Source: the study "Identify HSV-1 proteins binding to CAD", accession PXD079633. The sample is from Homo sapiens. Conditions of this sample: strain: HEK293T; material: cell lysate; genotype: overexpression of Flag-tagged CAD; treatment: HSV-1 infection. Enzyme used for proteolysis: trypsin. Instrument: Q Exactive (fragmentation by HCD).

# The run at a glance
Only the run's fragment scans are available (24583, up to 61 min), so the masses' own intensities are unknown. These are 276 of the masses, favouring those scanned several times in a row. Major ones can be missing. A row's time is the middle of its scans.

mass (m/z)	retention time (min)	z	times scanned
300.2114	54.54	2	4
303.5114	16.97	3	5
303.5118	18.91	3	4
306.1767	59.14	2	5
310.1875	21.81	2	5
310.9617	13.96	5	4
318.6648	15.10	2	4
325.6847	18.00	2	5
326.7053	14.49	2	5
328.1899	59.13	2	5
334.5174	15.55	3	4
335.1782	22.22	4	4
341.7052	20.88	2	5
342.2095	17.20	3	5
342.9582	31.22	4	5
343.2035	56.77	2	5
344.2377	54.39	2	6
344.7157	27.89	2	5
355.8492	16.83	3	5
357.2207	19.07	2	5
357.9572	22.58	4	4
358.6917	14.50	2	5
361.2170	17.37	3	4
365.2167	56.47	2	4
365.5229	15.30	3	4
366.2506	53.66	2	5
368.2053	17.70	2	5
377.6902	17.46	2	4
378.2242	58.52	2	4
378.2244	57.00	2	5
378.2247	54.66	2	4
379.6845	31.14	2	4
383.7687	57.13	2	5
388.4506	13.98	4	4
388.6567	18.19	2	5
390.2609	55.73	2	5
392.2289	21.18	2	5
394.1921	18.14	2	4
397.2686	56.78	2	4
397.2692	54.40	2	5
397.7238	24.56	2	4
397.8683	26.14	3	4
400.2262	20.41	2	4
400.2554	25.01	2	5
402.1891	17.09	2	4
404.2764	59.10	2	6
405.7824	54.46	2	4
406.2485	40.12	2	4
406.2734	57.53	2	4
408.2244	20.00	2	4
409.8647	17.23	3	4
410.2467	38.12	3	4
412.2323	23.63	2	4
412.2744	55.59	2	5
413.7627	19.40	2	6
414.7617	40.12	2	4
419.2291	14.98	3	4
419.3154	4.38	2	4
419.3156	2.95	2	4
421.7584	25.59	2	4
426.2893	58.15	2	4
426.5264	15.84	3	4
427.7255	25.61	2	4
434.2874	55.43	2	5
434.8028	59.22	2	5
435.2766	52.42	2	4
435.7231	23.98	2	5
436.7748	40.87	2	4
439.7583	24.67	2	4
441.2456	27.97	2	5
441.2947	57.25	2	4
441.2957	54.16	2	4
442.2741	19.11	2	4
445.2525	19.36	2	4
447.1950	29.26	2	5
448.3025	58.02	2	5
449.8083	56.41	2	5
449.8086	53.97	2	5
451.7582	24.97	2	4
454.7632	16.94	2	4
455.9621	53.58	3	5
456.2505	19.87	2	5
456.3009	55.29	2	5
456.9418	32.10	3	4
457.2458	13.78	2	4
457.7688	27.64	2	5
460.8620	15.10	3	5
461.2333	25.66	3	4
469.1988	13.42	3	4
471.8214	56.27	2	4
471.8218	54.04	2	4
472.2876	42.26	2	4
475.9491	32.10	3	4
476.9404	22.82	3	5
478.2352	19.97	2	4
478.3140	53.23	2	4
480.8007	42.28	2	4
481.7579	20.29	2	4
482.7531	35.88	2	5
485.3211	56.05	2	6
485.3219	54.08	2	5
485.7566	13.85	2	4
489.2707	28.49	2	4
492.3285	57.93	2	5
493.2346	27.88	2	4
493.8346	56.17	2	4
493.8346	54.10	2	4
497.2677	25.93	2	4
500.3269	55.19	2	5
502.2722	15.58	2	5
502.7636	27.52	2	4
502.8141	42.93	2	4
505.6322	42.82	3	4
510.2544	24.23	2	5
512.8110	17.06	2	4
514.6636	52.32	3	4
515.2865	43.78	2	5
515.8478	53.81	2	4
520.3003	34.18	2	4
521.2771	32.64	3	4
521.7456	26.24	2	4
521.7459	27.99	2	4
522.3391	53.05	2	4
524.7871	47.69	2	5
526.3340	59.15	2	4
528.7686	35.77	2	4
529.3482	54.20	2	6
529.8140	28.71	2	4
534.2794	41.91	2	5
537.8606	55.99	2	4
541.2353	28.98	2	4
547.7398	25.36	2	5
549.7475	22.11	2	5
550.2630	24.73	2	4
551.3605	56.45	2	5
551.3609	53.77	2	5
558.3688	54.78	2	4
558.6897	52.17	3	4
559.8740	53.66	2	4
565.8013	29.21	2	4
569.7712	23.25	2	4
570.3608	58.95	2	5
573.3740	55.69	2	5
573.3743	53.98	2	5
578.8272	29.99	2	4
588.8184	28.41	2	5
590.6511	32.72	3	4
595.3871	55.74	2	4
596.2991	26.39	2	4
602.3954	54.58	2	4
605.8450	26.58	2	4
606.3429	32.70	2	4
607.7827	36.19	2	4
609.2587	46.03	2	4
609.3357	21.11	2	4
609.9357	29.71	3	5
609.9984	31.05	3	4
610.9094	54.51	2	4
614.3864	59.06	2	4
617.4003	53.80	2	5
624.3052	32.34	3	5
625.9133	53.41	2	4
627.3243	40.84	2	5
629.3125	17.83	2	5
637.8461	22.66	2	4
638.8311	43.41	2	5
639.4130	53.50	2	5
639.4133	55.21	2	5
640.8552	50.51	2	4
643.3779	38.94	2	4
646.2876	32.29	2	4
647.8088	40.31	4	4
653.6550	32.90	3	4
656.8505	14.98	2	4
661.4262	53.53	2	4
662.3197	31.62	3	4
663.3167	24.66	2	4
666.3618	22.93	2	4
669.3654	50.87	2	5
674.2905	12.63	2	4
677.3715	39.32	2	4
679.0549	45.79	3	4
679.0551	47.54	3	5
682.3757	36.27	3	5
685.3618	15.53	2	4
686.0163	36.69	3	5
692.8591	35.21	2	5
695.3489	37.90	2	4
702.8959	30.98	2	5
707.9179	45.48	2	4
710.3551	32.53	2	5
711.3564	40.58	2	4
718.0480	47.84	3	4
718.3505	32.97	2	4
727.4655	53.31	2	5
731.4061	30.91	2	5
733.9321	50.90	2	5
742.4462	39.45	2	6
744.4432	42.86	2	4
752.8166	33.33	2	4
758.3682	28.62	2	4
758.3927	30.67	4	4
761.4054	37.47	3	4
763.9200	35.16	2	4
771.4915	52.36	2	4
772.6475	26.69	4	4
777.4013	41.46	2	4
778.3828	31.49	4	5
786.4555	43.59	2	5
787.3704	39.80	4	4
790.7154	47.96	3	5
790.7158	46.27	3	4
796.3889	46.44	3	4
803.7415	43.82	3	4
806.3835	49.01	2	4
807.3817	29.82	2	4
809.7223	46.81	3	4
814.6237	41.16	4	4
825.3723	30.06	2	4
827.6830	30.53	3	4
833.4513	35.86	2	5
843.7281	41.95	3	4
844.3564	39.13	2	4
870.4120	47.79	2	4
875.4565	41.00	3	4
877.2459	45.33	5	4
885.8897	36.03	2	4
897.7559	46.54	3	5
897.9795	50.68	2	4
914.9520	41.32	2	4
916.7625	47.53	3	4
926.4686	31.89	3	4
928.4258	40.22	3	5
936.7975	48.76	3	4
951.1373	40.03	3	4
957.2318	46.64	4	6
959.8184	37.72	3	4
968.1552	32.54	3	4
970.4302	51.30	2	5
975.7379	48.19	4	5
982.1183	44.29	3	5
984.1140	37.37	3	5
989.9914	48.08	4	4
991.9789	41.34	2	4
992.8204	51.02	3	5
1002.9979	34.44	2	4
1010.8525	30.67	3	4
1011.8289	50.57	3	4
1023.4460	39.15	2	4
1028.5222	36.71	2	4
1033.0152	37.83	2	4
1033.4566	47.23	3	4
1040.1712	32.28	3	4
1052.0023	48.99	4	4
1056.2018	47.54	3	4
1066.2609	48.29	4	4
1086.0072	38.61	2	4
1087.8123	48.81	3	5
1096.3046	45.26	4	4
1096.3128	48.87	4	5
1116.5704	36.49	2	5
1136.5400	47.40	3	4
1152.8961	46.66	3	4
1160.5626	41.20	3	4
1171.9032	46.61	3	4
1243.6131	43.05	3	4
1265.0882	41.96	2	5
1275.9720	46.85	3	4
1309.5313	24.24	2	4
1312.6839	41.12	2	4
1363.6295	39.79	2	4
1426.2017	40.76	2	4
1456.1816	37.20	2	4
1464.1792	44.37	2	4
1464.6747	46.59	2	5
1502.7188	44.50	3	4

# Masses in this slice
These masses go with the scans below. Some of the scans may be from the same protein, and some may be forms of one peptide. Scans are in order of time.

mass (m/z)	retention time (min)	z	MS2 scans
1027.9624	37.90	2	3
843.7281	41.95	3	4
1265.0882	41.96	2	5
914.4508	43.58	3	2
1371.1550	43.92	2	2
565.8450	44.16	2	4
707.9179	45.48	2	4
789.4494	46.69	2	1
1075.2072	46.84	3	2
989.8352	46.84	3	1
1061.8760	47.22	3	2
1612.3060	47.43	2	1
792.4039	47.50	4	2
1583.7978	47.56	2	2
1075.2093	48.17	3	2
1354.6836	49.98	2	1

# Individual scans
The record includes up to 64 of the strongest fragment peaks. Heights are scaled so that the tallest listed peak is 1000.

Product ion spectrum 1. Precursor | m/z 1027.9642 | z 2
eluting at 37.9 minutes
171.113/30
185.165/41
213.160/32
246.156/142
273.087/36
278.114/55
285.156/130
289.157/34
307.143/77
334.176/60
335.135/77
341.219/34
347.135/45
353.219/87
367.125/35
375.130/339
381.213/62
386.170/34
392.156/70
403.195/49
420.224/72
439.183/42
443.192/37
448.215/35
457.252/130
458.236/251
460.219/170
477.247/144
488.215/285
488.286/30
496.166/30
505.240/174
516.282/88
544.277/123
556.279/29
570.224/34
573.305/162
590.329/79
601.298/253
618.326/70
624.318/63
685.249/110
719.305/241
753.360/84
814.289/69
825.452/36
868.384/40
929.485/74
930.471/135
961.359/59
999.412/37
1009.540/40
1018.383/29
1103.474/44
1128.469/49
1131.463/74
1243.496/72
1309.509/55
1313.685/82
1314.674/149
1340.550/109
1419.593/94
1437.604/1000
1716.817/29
Best candidate: IGNYGIPPDEMDEFGLC(+57.02)K
Confidence in the match: high, 99%
Interpreted peaks: 307.143: y2 | 420.224: y3 | 477.247: y4 | 624.318: y5 | 753.360: y6 | 868.384: y7 | 1128.469: y9 | 1243.496: y10 | 1340.550: y11 | 1437.604: y12 | 719.305: y12(2+) | 171.113: b2 | 285.156: b3 | 448.215: b4 | 505.240: b5 | 618.326: b6 | 460.219: y4-NH3 | 1419.593: y12-H2O | 488.215: b5-NH3 | 601.298: b6-NH3 | 590.329: a6 | 278.114: internal NY | 334.176: internal YGI | 335.135: internal GNY | 392.156: internal GNYG | 439.183: internal PPDE | 570.224: internal PPDEM | 685.249: internal PPDEMD

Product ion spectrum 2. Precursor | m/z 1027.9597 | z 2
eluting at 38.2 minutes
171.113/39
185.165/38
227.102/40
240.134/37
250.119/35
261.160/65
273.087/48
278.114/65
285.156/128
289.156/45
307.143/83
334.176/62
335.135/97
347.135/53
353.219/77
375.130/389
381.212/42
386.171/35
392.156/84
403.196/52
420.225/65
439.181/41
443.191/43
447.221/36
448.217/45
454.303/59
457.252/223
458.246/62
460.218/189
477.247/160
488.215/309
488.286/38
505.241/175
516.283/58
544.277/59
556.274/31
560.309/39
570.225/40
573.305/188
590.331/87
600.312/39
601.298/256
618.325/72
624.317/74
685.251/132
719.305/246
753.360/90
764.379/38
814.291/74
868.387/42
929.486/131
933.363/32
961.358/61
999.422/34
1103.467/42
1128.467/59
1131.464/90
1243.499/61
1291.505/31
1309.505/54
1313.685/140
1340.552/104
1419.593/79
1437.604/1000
Same precursor as scan 1 and at about the same time. The peaks in common include scan 1's y5, y6, y7, y9, y10, y11, y12 and y12(2+).
Best candidate: IGNYGIPPDEMDEFGLC(+57.02)K
Confidence in the match: high, 99%
Interpreted peaks: 307.143: y2 | 420.225: y3 | 477.247: y4 | 624.317: y5 | 753.360: y6 | 868.387: y7 | 999.422: y8 | 1128.467: y9 | 1243.499: y10 | 1340.552: y11 | 1437.604: y12 | 719.305: y12(2+) | 171.113: b2 | 285.156: b3 | 448.217: b4 | 505.241: b5 | 618.325: b6 | 460.218: y4-NH3 | 1419.593: y12-H2O | 488.215: b5-NH3 | 600.312: b6-H2O | 601.298: b6-NH3 | 590.331: a6 | 250.119: internal NY-CO | 278.114: internal NY | 334.176: internal YGI | 335.135: internal GNY | 392.156: internal GNYG | 439.181: internal PPDE | 447.221: internal EFGL | 570.225: internal PPDEM | 685.251: internal PPDEMD

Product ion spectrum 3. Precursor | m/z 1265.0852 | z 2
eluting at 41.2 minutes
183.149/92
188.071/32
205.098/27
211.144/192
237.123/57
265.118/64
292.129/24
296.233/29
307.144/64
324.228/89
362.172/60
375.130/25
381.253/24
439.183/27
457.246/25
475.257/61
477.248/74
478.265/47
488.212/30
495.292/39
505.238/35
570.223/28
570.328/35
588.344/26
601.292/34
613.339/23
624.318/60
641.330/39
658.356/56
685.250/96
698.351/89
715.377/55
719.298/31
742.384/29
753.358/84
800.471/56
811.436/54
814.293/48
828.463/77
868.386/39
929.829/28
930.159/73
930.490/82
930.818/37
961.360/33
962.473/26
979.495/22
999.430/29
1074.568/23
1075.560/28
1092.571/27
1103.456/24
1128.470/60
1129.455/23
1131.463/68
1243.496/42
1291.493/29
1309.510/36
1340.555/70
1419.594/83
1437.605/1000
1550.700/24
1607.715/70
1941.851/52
Relative to scan 1, the neutral mass is about 474.24 Da heavier. The peaks in common include that scan's y5, y6, y7, y9, y10, y11, y12 and y12(2+). Shifted by that mass: scan 1's b5 to 979.495 (b9 here), b6 to 1092.571 (b10 here).
Best candidate: TYPLIGNYGIPPDEMDEFGLC(+57.02)K
Confidence in the match: high, 99%
Interpreted peaks: 307.144: y2 | 477.248: y4 | 624.318: y5 | 753.358: y6 | 868.386: y7 | 999.430: y8 | 1128.470: y9 | 1243.496: y10 | 1340.555: y11 | 1437.605: y12 | 719.298: y12(2+) | 1550.700: y13 | 1607.715: y14 | 1941.851: y17 | 265.118: b2 | 362.172: b3 | 475.257: b4 | 588.344: b5 | 979.495: b9 | 1092.571: b10 | 1419.594: y12-H2O | 457.246: b4-H2O | 570.328: b5-H2O | 742.384: b7-NH3 | 962.473: b9-NH3 | 1074.568: b10-H2O | 1075.560: b10-NH3 | 237.123: a2 | 183.149: internal PL-CO | 205.098: internal FG | 211.144: internal PL | 324.228: internal PLI | 381.253: internal PLIG | 439.183: internal PPDE | 495.292: internal PLIGN | 570.223: internal PPDEM | 658.356: internal PLIGNY | 685.250: internal PPDEMD

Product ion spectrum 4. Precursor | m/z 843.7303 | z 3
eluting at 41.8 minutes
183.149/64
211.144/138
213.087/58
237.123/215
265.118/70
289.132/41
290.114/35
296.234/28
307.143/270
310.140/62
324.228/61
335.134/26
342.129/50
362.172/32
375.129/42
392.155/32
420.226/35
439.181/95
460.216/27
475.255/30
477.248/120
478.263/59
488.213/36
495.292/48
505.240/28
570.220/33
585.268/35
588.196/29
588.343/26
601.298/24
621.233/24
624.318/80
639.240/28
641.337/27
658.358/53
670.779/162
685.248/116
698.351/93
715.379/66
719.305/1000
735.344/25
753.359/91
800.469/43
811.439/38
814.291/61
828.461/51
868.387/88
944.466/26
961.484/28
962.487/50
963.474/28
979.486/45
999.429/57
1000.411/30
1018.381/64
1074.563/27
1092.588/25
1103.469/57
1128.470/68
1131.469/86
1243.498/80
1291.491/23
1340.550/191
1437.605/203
The same neutral mass as scan 3, in a different charge state. Shared peaks include that scan's y6, y7, y8, y9, y10, y11, y12 and y12(2+).
Best candidate: TYPLIGNYGIPPDEMDEFGLC(+57.02)K
Confidence in the match: high, 99%
Interpreted peaks: 307.143: y2 | 420.226: y3 | 477.248: y4 | 624.318: y5 | 753.359: y6 | 868.387: y7 | 999.429: y8 | 1128.470: y9 | 1243.498: y10 | 1340.550: y11 | 670.779: y11(2+) | 1437.605: y12 | 719.305: y12(2+) | 265.118: b2 | 362.172: b3 | 475.255: b4 | 588.343: b5 | 979.486: b9 | 289.132: y2-H2O | 290.114: y2-NH3 | 735.344: y6-H2O | 961.484: b9-H2O | 1074.563: b10-H2O | 237.123: a2 | 183.149: internal PL-CO | 211.144: internal PL | 213.087: internal PD | 310.140: internal PPD | 324.228: internal PLI | 335.134: internal GNY | 342.129: internal PDE | 392.155: internal GNYG | 439.181: internal PPDE | 495.292: internal PLIGN | 570.220: internal PPDEM | 588.196: internal PDEMD | 658.358: internal PLIGNY | 685.248: internal PPDEMD

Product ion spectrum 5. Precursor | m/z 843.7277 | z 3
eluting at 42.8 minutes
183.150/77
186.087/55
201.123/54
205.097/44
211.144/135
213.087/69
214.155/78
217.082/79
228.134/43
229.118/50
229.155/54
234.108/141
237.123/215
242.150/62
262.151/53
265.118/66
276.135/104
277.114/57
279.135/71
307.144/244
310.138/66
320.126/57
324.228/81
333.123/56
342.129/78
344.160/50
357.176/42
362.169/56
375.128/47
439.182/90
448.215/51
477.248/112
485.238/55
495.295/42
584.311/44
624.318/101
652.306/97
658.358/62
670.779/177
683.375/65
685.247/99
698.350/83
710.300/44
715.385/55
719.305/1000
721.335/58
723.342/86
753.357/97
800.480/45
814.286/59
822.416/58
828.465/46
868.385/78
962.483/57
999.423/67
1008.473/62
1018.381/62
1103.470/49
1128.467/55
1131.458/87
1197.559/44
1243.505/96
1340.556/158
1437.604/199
Same neutral mass as scan 3, in a different charge state, but 2 min later. Recurring here: that scan's y6, y7, y8, y9, y10, y11, y12 and y12(2+).
Best candidate: TYPLIGNYGIPPDEMDEFGLC(+57.02)K
Confidence in the match: high, 99%
Interpreted peaks: 307.144: y2 | 477.248: y4 | 624.318: y5 | 753.357: y6 | 868.385: y7 | 999.423: y8 | 1128.467: y9 | 1243.505: y10 | 1340.556: y11 | 670.779: y11(2+) | 1437.604: y12 | 719.305: y12(2+) | 723.342: y19(3+) | 265.118: b2 | 362.169: b3 | 710.300: y12-H2O(2+) | 344.160: b3-H2O | 237.123: a2 | 183.150: internal PL-CO | 205.097: internal FG | 211.144: internal PL | 213.087: internal PD | 310.138: internal PPD | 324.228: internal PLI | 342.129: internal PDE | 439.182: internal PPDE | 495.295: internal PLIGN | 658.358: internal PLIGNY | 685.247: internal PPDEMD

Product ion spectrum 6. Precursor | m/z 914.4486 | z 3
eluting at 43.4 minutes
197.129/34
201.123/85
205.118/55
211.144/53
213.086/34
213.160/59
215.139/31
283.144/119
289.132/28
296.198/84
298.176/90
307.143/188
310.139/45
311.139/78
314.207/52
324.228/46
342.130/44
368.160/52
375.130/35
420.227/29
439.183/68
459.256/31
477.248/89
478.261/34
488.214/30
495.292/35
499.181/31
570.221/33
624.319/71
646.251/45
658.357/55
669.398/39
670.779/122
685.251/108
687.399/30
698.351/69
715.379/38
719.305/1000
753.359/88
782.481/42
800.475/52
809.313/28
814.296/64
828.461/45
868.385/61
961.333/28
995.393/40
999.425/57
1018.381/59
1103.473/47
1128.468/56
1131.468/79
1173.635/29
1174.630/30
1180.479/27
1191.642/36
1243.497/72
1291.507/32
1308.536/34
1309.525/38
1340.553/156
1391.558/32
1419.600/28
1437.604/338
Compared with scan 4, the neutral mass is about 212.15 Da heavier. Shared peaks include that scan's y7, y8, y9, y10, y11, y11(2+), y12 and y12(2+). Shifted by that mass: scan 4's b9 to 1191.642 (b11 here).
Best candidate: VLTYPLIGNYGIPPDEMDEFGLC(+57.02)K
Confidence in the match: high, 99%
Interpreted peaks: 307.143: y2 | 420.227: y3 | 477.248: y4 | 624.319: y5 | 753.359: y6 | 868.385: y7 | 999.425: y8 | 1128.468: y9 | 1243.497: y10 | 1340.553: y11 | 670.779: y11(2+) | 1437.604: y12 | 719.305: y12(2+) | 213.160: b2 | 314.207: b3 | 1191.642: b11 | 289.132: y2-H2O | 1419.600: y12-H2O | 296.198: b3-H2O | 459.256: b4-H2O | 669.398: b6-H2O | 782.481: b7-H2O | 1173.635: b11-H2O | 197.129: internal LT-H2O | 211.144: internal PL | 213.086: internal PD | 215.139: internal LT | 310.139: internal PPD | 324.228: internal PLI | 342.130: internal PDE | 439.183: internal PPDE | 495.292: internal PLIGN | 570.221: internal PPDEM | 658.357: internal PLIGNY | 685.251: internal PPDEMD | 1174.630: b11-H2O+i

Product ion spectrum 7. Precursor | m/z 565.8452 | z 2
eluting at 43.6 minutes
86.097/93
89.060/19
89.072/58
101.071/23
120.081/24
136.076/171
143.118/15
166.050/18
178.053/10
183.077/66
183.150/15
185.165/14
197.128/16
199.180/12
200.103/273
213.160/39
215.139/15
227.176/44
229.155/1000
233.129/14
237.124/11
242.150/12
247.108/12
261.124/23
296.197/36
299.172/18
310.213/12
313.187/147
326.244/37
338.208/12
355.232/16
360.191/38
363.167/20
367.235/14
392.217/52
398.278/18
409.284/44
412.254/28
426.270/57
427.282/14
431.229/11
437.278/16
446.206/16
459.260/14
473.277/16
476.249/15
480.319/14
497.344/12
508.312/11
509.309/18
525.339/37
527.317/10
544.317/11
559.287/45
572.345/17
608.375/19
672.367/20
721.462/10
Best candidate: AQILVLTYPL
Confidence in the match: high, 99%
Interpreted peaks: 229.155: y2 | 392.217: y3 | 200.103: b2 | 313.187: b3 | 426.270: b4 | 525.339: b5 | 183.077: b2-NH3 | 508.312: b5-NH3 | 721.462: b7-H2O | 398.278: a4 | 497.344: a5 | 185.165: internal LV-CO | 197.128: internal LT-H2O | 199.180: internal IL-CO | 213.160: internal LV | 215.139: internal LT | 227.176: internal IL | 233.129: internal YP-CO | 242.150: internal QI | 261.124: internal YP | 326.244: internal ILV | 355.232: internal QIL | 86.097: L/I immonium | 101.071: Q immonium | 136.076: Y immonium

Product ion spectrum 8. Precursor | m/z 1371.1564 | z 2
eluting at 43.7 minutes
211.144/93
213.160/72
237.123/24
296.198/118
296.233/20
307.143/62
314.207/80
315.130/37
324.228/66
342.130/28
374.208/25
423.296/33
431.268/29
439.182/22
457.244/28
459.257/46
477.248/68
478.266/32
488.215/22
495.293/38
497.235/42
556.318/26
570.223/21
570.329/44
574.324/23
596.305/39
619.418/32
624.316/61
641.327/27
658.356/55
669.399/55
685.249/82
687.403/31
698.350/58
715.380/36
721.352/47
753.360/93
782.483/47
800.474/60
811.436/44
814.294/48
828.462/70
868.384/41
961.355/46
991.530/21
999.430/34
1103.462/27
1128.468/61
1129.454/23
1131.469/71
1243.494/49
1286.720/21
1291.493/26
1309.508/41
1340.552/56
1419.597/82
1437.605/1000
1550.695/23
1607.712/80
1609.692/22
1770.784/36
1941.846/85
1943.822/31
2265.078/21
The same neutral mass as scan 6, at another charge and at about the same time. Shared peaks include that scan's y5, y6, y7, y8, y9, y10, y11 and y12.
Best candidate: VLTYPLIGNYGIPPDEMDEFGLC(+57.02)K
Confidence in the match: fairly high, 90%
Interpreted peaks: 307.143: y2 | 477.248: y4 | 624.316: y5 | 753.360: y6 | 868.384: y7 | 999.430: y8 | 1128.468: y9 | 1243.494: y10 | 1340.552: y11 | 1437.605: y12 | 1550.695: y13 | 1607.712: y14 | 1770.784: y15 | 1941.846: y17 | 213.160: b2 | 314.207: b3 | 574.324: b5 | 687.403: b6 | 2265.078: b20 | 1419.597: y12-H2O | 296.198: b3-H2O | 459.257: b4-H2O | 556.318: b5-H2O | 669.399: b6-H2O | 782.483: b7-H2O | 1286.720: b12-H2O | 211.144: internal PL | 324.228: internal PLI | 342.130: internal PDE | 374.208: internal YPL | 439.182: internal PPDE | 495.293: internal PLIGN | 570.223: internal PPDEM | 658.356: internal PLIGNY | 685.249: internal PPDEMD

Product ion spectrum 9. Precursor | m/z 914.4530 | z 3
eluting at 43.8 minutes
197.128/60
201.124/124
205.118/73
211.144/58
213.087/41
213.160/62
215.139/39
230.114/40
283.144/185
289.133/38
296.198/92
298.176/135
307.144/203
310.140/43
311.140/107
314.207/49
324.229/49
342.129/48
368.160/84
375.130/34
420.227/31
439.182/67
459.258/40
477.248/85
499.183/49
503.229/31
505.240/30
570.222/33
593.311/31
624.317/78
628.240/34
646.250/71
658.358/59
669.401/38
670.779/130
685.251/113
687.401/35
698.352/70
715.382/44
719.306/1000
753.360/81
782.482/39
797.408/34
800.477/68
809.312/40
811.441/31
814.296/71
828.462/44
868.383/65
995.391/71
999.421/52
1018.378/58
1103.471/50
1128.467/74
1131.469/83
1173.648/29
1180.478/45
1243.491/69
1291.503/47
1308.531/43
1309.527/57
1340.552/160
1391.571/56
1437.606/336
Same precursor as scan 6 and at about the same time. Recurring here: that scan's y7, y8, y9, y10, y11, y11(2+), y12 and y12(2+).
Best candidate: VLTYPLIGNYGIPPDEMDEFGLC(+57.02)K
Confidence in the match: fairly high, 90%
Interpreted peaks: 307.144: y2 | 420.227: y3 | 477.248: y4 | 624.317: y5 | 753.360: y6 | 868.383: y7 | 999.421: y8 | 1128.467: y9 | 1243.491: y10 | 1340.552: y11 | 670.779: y11(2+) | 1437.606: y12 | 719.306: y12(2+) | 213.160: b2 | 314.207: b3 | 687.401: b6 | 289.133: y2-H2O | 296.198: b3-H2O | 459.258: b4-H2O | 669.401: b6-H2O | 782.482: b7-H2O | 197.128: internal LT-H2O | 211.144: internal PL | 213.087: internal PD | 215.139: internal LT | 310.140: internal PPD | 324.229: internal PLI | 342.129: internal PDE | 439.182: internal PPDE | 570.222: internal PPDEM | 658.358: internal PLIGNY | 685.251: internal PPDEMD

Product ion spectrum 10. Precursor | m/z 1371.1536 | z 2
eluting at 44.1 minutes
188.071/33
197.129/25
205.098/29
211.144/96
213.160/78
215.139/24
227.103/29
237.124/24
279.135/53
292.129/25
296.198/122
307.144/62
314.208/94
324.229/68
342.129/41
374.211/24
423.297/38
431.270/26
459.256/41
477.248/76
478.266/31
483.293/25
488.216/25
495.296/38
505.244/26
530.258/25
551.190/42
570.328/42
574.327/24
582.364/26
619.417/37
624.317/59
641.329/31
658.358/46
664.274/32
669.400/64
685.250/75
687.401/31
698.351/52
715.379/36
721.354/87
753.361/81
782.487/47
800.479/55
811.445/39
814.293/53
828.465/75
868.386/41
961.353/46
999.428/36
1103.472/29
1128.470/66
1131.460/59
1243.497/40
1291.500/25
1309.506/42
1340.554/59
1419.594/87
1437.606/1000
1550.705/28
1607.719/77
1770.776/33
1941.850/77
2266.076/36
Same precursor as scan 8 and at about the same time. The peaks in common include that scan's y9, y10, y11, y12, y13, y14, y15 and y17.
Best candidate: VLTYPLIGNYGIPPDEMDEFGLC(+57.02)K
Confidence in the match: fairly high, 90%
Interpreted peaks: 307.144: y2 | 477.248: y4 | 624.317: y5 | 753.361: y6 | 868.386: y7 | 999.428: y8 | 1128.470: y9 | 1243.497: y10 | 1340.554: y11 | 1437.606: y12 | 1550.705: y13 | 1607.719: y14 | 1770.776: y15 | 1941.850: y17 | 213.160: b2 | 314.208: b3 | 574.327: b5 | 687.401: b6 | 1419.594: y12-H2O | 296.198: b3-H2O | 459.256: b4-H2O | 669.400: b6-H2O | 782.487: b7-H2O | 197.129: internal LT-H2O | 205.098: internal FG | 211.144: internal PL | 215.139: internal LT | 324.229: internal PLI | 342.129: internal PDE | 374.211: internal YPL | 495.296: internal PLIGN | 658.358: internal PLIGNY | 685.250: internal PPDEMD

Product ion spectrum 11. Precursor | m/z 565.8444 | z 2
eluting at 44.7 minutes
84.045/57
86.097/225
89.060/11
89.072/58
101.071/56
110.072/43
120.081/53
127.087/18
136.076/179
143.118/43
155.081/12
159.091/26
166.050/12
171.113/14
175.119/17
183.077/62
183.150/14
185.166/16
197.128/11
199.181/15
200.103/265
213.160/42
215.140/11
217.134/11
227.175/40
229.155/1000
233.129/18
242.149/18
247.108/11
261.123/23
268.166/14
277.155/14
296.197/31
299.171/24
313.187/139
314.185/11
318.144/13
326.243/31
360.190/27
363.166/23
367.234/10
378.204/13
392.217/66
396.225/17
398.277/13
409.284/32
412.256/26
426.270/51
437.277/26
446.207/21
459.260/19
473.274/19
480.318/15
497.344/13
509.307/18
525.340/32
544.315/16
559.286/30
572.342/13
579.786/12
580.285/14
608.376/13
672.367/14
Same precursor as scan 7. Shared peaks include that scan's b2, b3, b4, b5, y2 and y3.
Best candidate: AQILVLTYPL
Confidence in the match: high, 99%
Interpreted peaks: 229.155: y2 | 392.217: y3 | 200.103: b2 | 313.187: b3 | 426.270: b4 | 525.340: b5 | 183.077: b2-NH3 | 398.277: a4 | 497.344: a5 | 185.166: internal LV-CO | 197.128: internal LT-H2O | 199.181: internal IL-CO | 213.160: internal LV | 215.140: internal LT | 227.175: internal IL | 233.129: internal YP-CO | 242.149: internal QI | 261.123: internal YP | 326.243: internal ILV | 360.190: internal LTY-H2O | 378.204: internal LTY | 84.045: Q-NH3 immonium | 86.097: L/I immonium | 101.071: Q immonium | 136.076: Y immonium

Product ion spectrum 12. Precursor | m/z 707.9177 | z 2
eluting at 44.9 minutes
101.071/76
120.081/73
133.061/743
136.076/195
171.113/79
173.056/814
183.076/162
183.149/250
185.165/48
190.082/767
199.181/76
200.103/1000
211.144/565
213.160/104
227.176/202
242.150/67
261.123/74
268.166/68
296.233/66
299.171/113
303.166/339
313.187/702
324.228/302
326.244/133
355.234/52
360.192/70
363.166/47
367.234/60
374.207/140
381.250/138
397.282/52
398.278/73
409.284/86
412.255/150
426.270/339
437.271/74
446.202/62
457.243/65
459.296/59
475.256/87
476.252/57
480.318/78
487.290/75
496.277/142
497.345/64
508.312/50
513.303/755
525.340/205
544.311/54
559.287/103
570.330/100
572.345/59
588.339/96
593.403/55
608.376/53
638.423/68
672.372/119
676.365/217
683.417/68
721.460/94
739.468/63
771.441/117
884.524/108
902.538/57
Relative to scan 7, this peptide measures about 284.14 Da heavier. The peaks in common include that scan's b2, b3, b4 and b5. Shifted by that mass: that scan's y2 to 513.303 (y5 here), y3 to 676.365 (y6 here).
Best candidate: AQILVLTYPLIGN
Confidence in the match: high, 99%
Interpreted peaks: 133.061: y1 | 190.082: y2 | 303.166: y3 | 513.303: y5 | 676.365: y6 | 200.103: b2 | 313.187: b3 | 426.270: b4 | 525.340: b5 | 638.423: b6 | 739.468: b7 | 902.538: b8 | 173.056: y2-NH3 | 496.277: y5-NH3 | 183.076: b2-NH3 | 508.312: b5-NH3 | 721.460: b7-H2O | 884.524: b8-H2O | 398.278: a4 | 497.345: a5 | 171.113: internal IG | 183.149: internal PL-CO | 185.165: internal LV-CO | 199.181: internal IL-CO | 211.144: internal PL | 213.160: internal LV | 227.176: internal IL | 242.150: internal QI | 261.123: internal YP | 324.228: internal PLI | 326.244: internal ILV | 355.234: internal QIL | 374.207: internal YPL | 381.250: internal PLIG | 475.256: internal LTYP | 487.290: internal YPLI | 101.071: Q immonium | 136.076: Y immonium

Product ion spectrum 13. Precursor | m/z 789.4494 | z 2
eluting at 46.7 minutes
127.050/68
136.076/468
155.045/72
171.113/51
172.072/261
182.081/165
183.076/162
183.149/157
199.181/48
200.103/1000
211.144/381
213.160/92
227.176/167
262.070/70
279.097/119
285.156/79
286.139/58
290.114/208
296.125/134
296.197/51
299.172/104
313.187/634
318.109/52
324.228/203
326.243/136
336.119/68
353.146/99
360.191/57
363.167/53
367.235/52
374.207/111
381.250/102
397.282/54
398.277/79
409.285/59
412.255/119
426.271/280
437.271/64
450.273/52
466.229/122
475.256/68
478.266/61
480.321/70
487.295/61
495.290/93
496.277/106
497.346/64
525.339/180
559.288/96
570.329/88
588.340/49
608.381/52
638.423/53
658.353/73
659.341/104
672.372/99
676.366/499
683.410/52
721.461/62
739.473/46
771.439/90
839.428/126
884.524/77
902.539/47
Relative to scan 12, the neutral mass is about 163.06 Da heavier. Shared peaks include that scan's b2, b3, b4, b5, b6, b7 and b8. Shifted by that mass: that scan's y1 to 296.125 (y2 here), y2 to 353.146 (y3 here), y3 to 466.229 (y4 here), y5 to 676.366 (y6 here), y6 to 839.428 (y7 here).
Best candidate: AQILVLTYPLIGNY
Confidence in the match: high, 99%
Interpreted peaks: 182.081: y1 | 296.125: y2 | 353.146: y3 | 466.229: y4 | 676.366: y6 | 839.428: y7 | 200.103: b2 | 313.187: b3 | 426.271: b4 | 525.339: b5 | 638.423: b6 | 739.473: b7 | 902.539: b8 | 279.097: y2-NH3 | 336.119: y3-NH3 | 659.341: y6-NH3 | 183.076: b2-NH3 | 721.461: b7-H2O | 884.524: b8-H2O | 398.277: a4 | 497.346: a5 | 171.113: internal IG | 172.072: internal GN | 183.149: internal PL-CO | 199.181: internal IL-CO | 211.144: internal PL | 213.160: internal LV | 227.176: internal IL | 285.156: internal IGN | 324.228: internal PLI | 326.243: internal ILV | 374.207: internal YPL | 381.250: internal PLIG | 475.256: internal LTYP | 487.295: internal YPLI | 495.290: internal PLIGN | 136.076: Y immonium

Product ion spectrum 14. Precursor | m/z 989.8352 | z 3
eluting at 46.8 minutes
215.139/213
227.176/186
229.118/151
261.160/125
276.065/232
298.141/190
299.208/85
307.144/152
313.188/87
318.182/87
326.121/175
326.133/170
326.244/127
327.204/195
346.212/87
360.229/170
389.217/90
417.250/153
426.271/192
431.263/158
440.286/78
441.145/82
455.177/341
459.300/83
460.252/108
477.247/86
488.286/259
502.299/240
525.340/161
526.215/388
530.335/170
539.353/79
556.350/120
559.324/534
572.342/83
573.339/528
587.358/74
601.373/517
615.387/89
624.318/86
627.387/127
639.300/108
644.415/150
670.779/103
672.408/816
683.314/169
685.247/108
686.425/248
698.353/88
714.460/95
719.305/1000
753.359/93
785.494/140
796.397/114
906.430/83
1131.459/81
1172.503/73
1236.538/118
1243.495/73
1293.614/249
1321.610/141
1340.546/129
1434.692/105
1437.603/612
Relative to scan 9, this peptide measures about 226.15 Da heavier. Recurring here: scan 9's y4, y5, y6, y10, y11, y11(2+), y12 and y12(2+).
Best candidate: ILVLTYPLIGNYGIPPDEMDEFGLC(+57.02)K
Confidence in the match: fairly high, 90%
Interpreted peaks: 307.144: y2 | 477.247: y4 | 624.318: y5 | 753.359: y6 | 1243.495: y10 | 1340.546: y11 | 670.779: y11(2+) | 1437.603: y12 | 719.305: y12(2+) | 227.176: b2 | 326.244: b3 | 318.182: internal FGL | 685.247: internal PPDEMD

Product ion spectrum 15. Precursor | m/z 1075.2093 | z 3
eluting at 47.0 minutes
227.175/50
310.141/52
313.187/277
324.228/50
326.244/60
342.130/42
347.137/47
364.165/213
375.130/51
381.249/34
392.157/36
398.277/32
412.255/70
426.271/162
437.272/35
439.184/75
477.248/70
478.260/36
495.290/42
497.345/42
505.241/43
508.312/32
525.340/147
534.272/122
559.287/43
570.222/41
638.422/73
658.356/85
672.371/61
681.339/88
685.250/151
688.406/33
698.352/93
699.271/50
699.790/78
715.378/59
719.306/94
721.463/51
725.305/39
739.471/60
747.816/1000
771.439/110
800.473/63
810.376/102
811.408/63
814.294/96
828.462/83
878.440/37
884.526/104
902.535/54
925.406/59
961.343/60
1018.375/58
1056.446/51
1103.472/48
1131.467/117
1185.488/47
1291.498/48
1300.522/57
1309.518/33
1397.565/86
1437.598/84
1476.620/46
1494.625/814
Best candidate: none found

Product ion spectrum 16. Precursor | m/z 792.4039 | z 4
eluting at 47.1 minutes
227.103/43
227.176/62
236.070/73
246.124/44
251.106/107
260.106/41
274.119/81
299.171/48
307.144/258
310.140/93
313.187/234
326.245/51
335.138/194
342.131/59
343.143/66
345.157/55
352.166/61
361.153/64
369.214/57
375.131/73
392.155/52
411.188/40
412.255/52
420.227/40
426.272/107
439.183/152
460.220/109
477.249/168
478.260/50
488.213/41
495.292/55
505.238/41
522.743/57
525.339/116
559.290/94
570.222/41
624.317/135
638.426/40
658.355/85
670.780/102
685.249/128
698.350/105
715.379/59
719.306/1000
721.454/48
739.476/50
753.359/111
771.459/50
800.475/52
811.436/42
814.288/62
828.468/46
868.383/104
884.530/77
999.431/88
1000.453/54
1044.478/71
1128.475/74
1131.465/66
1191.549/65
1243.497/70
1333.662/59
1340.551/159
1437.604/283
Compared with scan 14, this peptide measures about 199.10 Da heavier. The peaks in common include scan 14's y4, y5, y6, y10, y11, y11(2+), y12 and y12(2+). Moved by the same mass: that scan's b2 to 426.272 (b4 here), b3 to 525.339 (b5 here).
Best candidate: AQILVLTYPLIGNYGIPPDEMDEFGLC(+57.02)K
Confidence in the match: high, 99%
Interpreted peaks: 307.144: y2 | 420.227: y3 | 477.249: y4 | 624.317: y5 | 753.359: y6 | 868.383: y7 | 999.431: y8 | 1128.475: y9 | 1243.497: y10 | 1340.551: y11 | 670.780: y11(2+) | 1437.604: y12 | 719.306: y12(2+) | 313.187: b3 | 426.272: b4 | 525.339: b5 | 638.426: b6 | 739.476: b7 | 460.220: y4-NH3 | 721.454: b7-H2O | 884.530: b8-H2O | 227.176: internal IL | 310.140: internal PPD | 326.245: internal ILV | 342.131: internal PDE | 392.155: internal GNYG | 439.183: internal PPDE | 495.292: internal PLIGN | 570.222: internal PPDEM | 658.355: internal PLIGNY | 685.249: internal PPDEMD

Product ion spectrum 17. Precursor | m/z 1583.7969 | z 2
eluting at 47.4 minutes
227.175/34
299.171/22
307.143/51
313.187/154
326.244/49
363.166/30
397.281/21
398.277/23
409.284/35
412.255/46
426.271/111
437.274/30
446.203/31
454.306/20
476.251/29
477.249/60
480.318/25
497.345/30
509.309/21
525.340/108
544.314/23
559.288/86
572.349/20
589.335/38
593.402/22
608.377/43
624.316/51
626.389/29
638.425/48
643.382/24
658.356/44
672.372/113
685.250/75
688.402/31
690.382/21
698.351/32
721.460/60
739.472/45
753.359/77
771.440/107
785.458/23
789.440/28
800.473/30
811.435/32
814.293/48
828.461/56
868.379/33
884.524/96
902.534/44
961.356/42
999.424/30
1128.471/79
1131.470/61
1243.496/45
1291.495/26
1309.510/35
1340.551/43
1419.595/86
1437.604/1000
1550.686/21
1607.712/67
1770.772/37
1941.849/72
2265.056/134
The same neutral mass as scan 16, in a different charge state and at about the same time. Recurring here: that scan's y5, y6, y7, y8, y9, y10, y11 and y12.
Best candidate: AQILVLTYPLIGNYGIPPDEMDEFGLC(+57.02)K
Confidence in the match: high, 99%
Interpreted peaks: 307.143: y2 | 477.249: y4 | 624.316: y5 | 753.359: y6 | 868.379: y7 | 999.424: y8 | 1128.471: y9 | 1243.496: y10 | 1340.551: y11 | 1437.604: y12 | 1550.686: y13 | 1607.712: y14 | 1770.772: y15 | 1941.849: y17 | 2265.056: y20 | 313.187: b3 | 426.271: b4 | 525.340: b5 | 638.425: b6 | 739.472: b7 | 902.534: b8 | 1419.595: y12-H2O | 721.460: b7-H2O | 884.524: b8-H2O | 398.277: a4 | 497.345: a5 | 227.175: internal IL | 326.244: internal ILV | 658.356: internal PLIGNY | 685.250: internal PPDEMD

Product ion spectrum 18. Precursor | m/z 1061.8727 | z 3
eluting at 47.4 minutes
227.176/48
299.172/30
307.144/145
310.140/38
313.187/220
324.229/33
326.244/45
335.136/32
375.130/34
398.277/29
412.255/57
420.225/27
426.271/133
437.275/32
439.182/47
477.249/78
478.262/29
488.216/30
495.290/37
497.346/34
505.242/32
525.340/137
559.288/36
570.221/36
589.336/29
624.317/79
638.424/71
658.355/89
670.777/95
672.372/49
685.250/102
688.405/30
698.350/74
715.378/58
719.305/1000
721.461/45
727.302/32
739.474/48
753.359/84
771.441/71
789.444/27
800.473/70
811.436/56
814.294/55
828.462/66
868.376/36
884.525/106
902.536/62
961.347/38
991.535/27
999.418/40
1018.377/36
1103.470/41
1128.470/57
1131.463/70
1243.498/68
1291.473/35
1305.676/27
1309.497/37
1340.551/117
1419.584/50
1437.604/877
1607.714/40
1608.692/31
Best candidate: AQILVLTYP(+15.99)LIGNYGIPPDEMDEFGLC(+57.02)K with an M+1 precursor
Confidence in the match: fairly high, 90%
Interpreted peaks: 307.144: y2 | 420.225: y3 | 477.249: y4 | 624.317: y5 | 753.359: y6 | 999.418: y8 | 1128.470: y9 | 1243.498: y10 | 1340.551: y11 | 670.777: y11(2+) | 1437.604: y12 | 719.305: y12(2+) | 1607.714: y14 | 313.187: b3 | 426.271: b4 | 525.340: b5 | 638.424: b6 | 739.474: b7 | 902.536: b8 | 1419.584: y12-H2O | 721.461: b7-H2O | 884.525: b8-H2O | 398.277: a4 | 497.346: a5 | 227.176: internal IL | 310.140: internal PPD | 326.244: internal ILV | 335.136: internal GNY | 439.182: internal PPDE | 570.221: internal PPDEM | 685.250: internal PPDEMD

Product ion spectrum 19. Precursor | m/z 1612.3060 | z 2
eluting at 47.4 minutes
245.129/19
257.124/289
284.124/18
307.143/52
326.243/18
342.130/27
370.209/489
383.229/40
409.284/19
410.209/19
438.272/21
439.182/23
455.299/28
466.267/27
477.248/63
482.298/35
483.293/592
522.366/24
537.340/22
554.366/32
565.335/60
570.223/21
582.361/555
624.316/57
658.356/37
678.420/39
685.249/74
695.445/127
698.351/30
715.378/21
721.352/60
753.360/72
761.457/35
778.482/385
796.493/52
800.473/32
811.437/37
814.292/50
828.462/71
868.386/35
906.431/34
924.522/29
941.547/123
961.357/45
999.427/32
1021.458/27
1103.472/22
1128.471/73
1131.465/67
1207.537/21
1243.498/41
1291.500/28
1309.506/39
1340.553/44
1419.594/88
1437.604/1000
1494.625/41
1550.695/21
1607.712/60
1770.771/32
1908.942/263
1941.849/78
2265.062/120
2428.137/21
Compared with scan 16, this peptide measures about 57.01 Da heavier. The peaks in common include that scan's y5, y6, y7, y8, y9, y10, y11 and y12. Shifted by that mass: scan 16's b4 to 483.293, b5 to 582.361, b6 to 695.445, b7 to 796.493.
Best candidate: (+57.02)-AQILVLTYPLIGNYGIPPDEMDEFGLC(+57.02)K
Confidence in the match: medium, 75%
Also possible: none of these (very low, 25%)
Interpreted peaks: 307.143: y2 | 477.248: y4 | 624.316: y5 | 753.360: y6 | 868.386: y7 | 999.427: y8 | 1128.471: y9 | 1243.498: y10 | 1340.553: y11 | 1437.604: y12 | 1550.695: y13 | 1607.712: y14 | 1770.771: y15 | 1941.849: y17 | 2265.062: y20 | 2428.137: y21 | 257.124: b2 | 370.209: b3 | 483.293: b4 | 582.361: b5 | 695.445: b6 | 796.493: b7 | 1419.594: y12-H2O | 466.267: b4-NH3 | 565.335: b5-NH3 | 678.420: b6-NH3 | 778.482: b7-H2O | 941.547: b8-H2O | 455.299: a4 | 554.366: a5 | 326.243: internal ILV | 342.130: internal PDE | 439.182: internal PPDE | 570.223: internal PPDEM | 658.356: internal PLIGNY | 685.249: internal PPDEMD

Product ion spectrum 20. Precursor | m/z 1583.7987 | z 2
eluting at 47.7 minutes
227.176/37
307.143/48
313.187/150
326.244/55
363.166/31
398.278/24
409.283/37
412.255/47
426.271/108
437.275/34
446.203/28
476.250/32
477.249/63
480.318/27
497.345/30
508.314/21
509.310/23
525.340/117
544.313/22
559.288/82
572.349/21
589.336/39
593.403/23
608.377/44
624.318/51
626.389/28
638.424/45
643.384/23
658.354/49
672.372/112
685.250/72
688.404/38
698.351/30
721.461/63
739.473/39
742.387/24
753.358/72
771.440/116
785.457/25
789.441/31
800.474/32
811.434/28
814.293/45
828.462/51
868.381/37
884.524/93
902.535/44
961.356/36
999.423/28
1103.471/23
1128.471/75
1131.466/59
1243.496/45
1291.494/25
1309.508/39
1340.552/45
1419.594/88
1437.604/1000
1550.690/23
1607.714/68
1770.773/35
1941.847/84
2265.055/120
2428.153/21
Same precursor as scan 17 and at about the same time. The peaks in common include that scan's y10, y11, y12, y13, y14, y15, y17 and y20.
Best candidate: AQILVLTYPLIGNYGIPPDEMDEFGLC(+57.02)K
Confidence in the match: high, 99%
Interpreted peaks: 307.143: y2 | 477.249: y4 | 624.318: y5 | 753.358: y6 | 868.381: y7 | 999.423: y8 | 1128.471: y9 | 1243.496: y10 | 1340.552: y11 | 1437.604: y12 | 1550.690: y13 | 1607.714: y14 | 1770.773: y15 | 1941.847: y17 | 2265.055: y20 | 313.187: b3 | 426.271: b4 | 525.340: b5 | 638.424: b6 | 739.473: b7 | 902.535: b8 | 1419.594: y12-H2O | 508.314: b5-NH3 | 721.461: b7-H2O | 884.524: b8-H2O | 398.278: a4 | 497.345: a5 | 227.176: internal IL | 326.244: internal ILV | 658.354: internal PLIGNY | 685.250: internal PPDEMD

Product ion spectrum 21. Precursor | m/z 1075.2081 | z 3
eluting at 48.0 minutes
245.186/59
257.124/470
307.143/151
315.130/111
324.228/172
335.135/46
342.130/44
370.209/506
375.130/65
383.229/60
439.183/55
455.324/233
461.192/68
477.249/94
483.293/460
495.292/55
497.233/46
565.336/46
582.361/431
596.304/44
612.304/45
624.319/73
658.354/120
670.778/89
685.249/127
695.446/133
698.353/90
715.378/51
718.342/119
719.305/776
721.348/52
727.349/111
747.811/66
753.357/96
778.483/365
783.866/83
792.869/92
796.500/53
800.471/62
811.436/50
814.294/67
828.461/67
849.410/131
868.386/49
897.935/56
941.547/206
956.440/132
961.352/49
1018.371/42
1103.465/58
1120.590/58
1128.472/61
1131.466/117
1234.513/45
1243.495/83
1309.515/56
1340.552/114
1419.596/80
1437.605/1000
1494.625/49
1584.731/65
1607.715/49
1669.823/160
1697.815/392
Against scan 16, the neutral mass is about 57.02 Da heavier. Recurring here: that scan's y6, y7, y9, y10, y11, y11(2+), y12 and y12(2+). Shifted by that mass: scan 16's b3 to 370.209, b4 to 483.293, b5 to 582.361, b6 to 695.446, b7 to 796.500.
Best candidate: (+57.02)-AQILVLTYPLIGNYGIPPDEMDEFGLC(+57.02)K
Confidence in the match: medium, 75%
Also possible: none of these (very low, 25%)
Interpreted peaks: 307.143: y2 | 477.249: y4 | 624.319: y5 | 753.357: y6 | 868.386: y7 | 1128.472: y9 | 1243.495: y10 | 1340.552: y11 | 670.778: y11(2+) | 1437.605: y12 | 719.305: y12(2+) | 1607.715: y14 | 257.124: b2 | 370.209: b3 | 483.293: b4 | 582.361: b5 | 695.446: b6 | 796.500: b7 | 1419.596: y12-H2O | 565.336: b5-NH3 | 778.483: b7-H2O | 941.547: b8-H2O | 324.228: internal PLI | 335.135: internal GNY | 342.130: internal PDE | 439.183: internal PPDE | 495.292: internal PLIGN | 658.354: internal PLIGNY | 685.249: internal PPDEMD

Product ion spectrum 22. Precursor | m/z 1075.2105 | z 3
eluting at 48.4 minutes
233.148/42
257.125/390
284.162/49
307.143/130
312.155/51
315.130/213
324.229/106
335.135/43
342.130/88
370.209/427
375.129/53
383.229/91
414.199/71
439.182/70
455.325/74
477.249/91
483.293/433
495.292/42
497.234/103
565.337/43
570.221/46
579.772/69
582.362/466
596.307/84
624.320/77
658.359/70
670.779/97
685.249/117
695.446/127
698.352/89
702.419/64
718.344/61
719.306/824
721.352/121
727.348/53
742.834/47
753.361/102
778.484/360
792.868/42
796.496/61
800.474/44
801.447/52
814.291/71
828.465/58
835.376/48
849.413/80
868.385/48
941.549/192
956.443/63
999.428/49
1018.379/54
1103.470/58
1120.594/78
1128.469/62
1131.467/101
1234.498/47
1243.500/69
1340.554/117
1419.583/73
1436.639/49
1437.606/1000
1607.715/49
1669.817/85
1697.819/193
Against scan 16, this peptide measures about 57.02 Da heavier. Recurring here: that scan's y7, y8, y9, y10, y11, y11(2+), y12 and y12(2+). Moved by the same mass: scan 16's b3 to 370.209, b4 to 483.293, b5 to 582.362, b6 to 695.446, b7 to 796.496.
Best candidate: (+57.02)-AQILVLTYPLIGNYGIPPDEMDEFGLC(+57.02)K
Confidence in the match: medium, 75%
Also possible: none of these (very low, 25%)
Interpreted peaks: 307.143: y2 | 477.249: y4 | 624.320: y5 | 753.361: y6 | 868.385: y7 | 999.428: y8 | 1128.469: y9 | 1243.500: y10 | 1340.554: y11 | 670.779: y11(2+) | 1437.606: y12 | 719.306: y12(2+) | 1607.715: y14 | 257.125: b2 | 370.209: b3 | 483.293: b4 | 582.362: b5 | 695.446: b6 | 796.496: b7 | 1419.583: y12-H2O | 565.337: b5-NH3 | 778.484: b7-H2O | 941.549: b8-H2O | 324.229: internal PLI | 335.135: internal GNY | 342.130: internal PDE | 439.182: internal PPDE | 495.292: internal PLIGN | 570.221: internal PPDEM | 658.359: internal PLIGNY | 685.249: internal PPDEMD

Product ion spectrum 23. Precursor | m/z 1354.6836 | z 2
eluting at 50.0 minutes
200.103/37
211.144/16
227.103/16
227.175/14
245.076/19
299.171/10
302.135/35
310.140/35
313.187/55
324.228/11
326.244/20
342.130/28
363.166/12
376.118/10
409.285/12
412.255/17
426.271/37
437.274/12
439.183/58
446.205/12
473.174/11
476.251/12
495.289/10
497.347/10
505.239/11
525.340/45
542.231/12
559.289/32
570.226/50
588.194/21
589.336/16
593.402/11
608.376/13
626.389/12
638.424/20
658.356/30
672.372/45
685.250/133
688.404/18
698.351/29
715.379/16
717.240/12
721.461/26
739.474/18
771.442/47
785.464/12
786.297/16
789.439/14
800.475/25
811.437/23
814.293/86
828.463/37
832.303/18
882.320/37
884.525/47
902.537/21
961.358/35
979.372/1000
Compared with scan 17, the neutral mass is about 458.23 Da lighter. Recurring here: scan 17's b3, b4, b5, b6, b7 and b8. Shifted by that mass: that scan's y11 to 882.320 (y7 here), y12 to 979.372 (y8 here).
Best candidate: AQILVLTYPLIGNYGIPPDEMDEF
Confidence in the match: fairly high, 90%
Interpreted peaks: 882.320: y7 | 979.372: y8 | 200.103: b2 | 313.187: b3 | 426.271: b4 | 525.340: b5 | 638.424: b6 | 739.474: b7 | 902.537: b8 | 961.358: y8-H2O | 721.461: b7-H2O | 884.525: b8-H2O | 497.347: a5 | 211.144: internal PL | 227.175: internal IL | 245.076: internal DE | 310.140: internal PPD | 324.228: internal PLI | 326.244: internal ILV | 342.130: internal PDE | 376.118: internal DEM | 439.183: internal PPDE | 473.174: internal PDEM | 495.289: internal PLIGN | 570.226: internal PPDEM | 588.194: internal PDEMD | 658.356: internal PLIGNY | 685.250: internal PPDEMD | 717.240: internal PDEMDE

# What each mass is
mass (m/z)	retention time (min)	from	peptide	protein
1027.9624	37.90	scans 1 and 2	IGNYGIPPDEMDEFGLC(+57.02)K	CAD
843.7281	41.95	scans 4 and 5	TYPLIGNYGIPPDEMDEFGLC(+57.02)K	CAD
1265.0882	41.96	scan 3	TYPLIGNYGIPPDEMDEFGLC(+57.02)K	CAD
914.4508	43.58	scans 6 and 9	VLTYPLIGNYGIPPDEMDEFGLC(+57.02)K	CAD
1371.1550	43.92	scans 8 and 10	VLTYPLIGNYGIPPDEMDEFGLC(+57.02)K	CAD
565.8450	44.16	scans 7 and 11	AQILVLTYPL	CAD
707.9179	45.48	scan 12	AQILVLTYPLIGN	CAD
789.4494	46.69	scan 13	AQILVLTYPLIGNY	CAD
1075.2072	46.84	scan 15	unknown	-
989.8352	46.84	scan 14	ILVLTYPLIGNYGIPPDEMDEFGLC(+57.02)K	CAD
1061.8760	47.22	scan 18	AQILVLTYP(+15.99)LIGNYGIPPDEMDEFGLC(+57.02)K with an M+1 precursor	CAD
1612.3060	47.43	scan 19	(+57.02)-AQILVLTYPLIGNYGIPPDEMDEFGLC(+57.02)K (uncertain)	CAD, if the peptide is right
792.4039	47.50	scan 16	AQILVLTYPLIGNYGIPPDEMDEFGLC(+57.02)K	CAD
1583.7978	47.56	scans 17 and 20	AQILVLTYPLIGNYGIPPDEMDEFGLC(+57.02)K	CAD
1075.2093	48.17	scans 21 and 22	(+57.02)-AQILVLTYPLIGNYGIPPDEMDEFGLC(+57.02)K (uncertain)	CAD, if the peptide is right
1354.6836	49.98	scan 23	AQILVLTYPLIGNYGIPPDEMDEF	CAD

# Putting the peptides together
- Scans 1, 2, 3, 4, 5, 6, 7, 8, 9, 10, 11, 12, 13, 14, 16, 17, 18, 20 and 23: 9 peptides of Multifunctional protein CAD (CAD, P27708). These scans cover residues 47-74 of its 2225 residues. Scans 19, 21 and 22 may belong here too.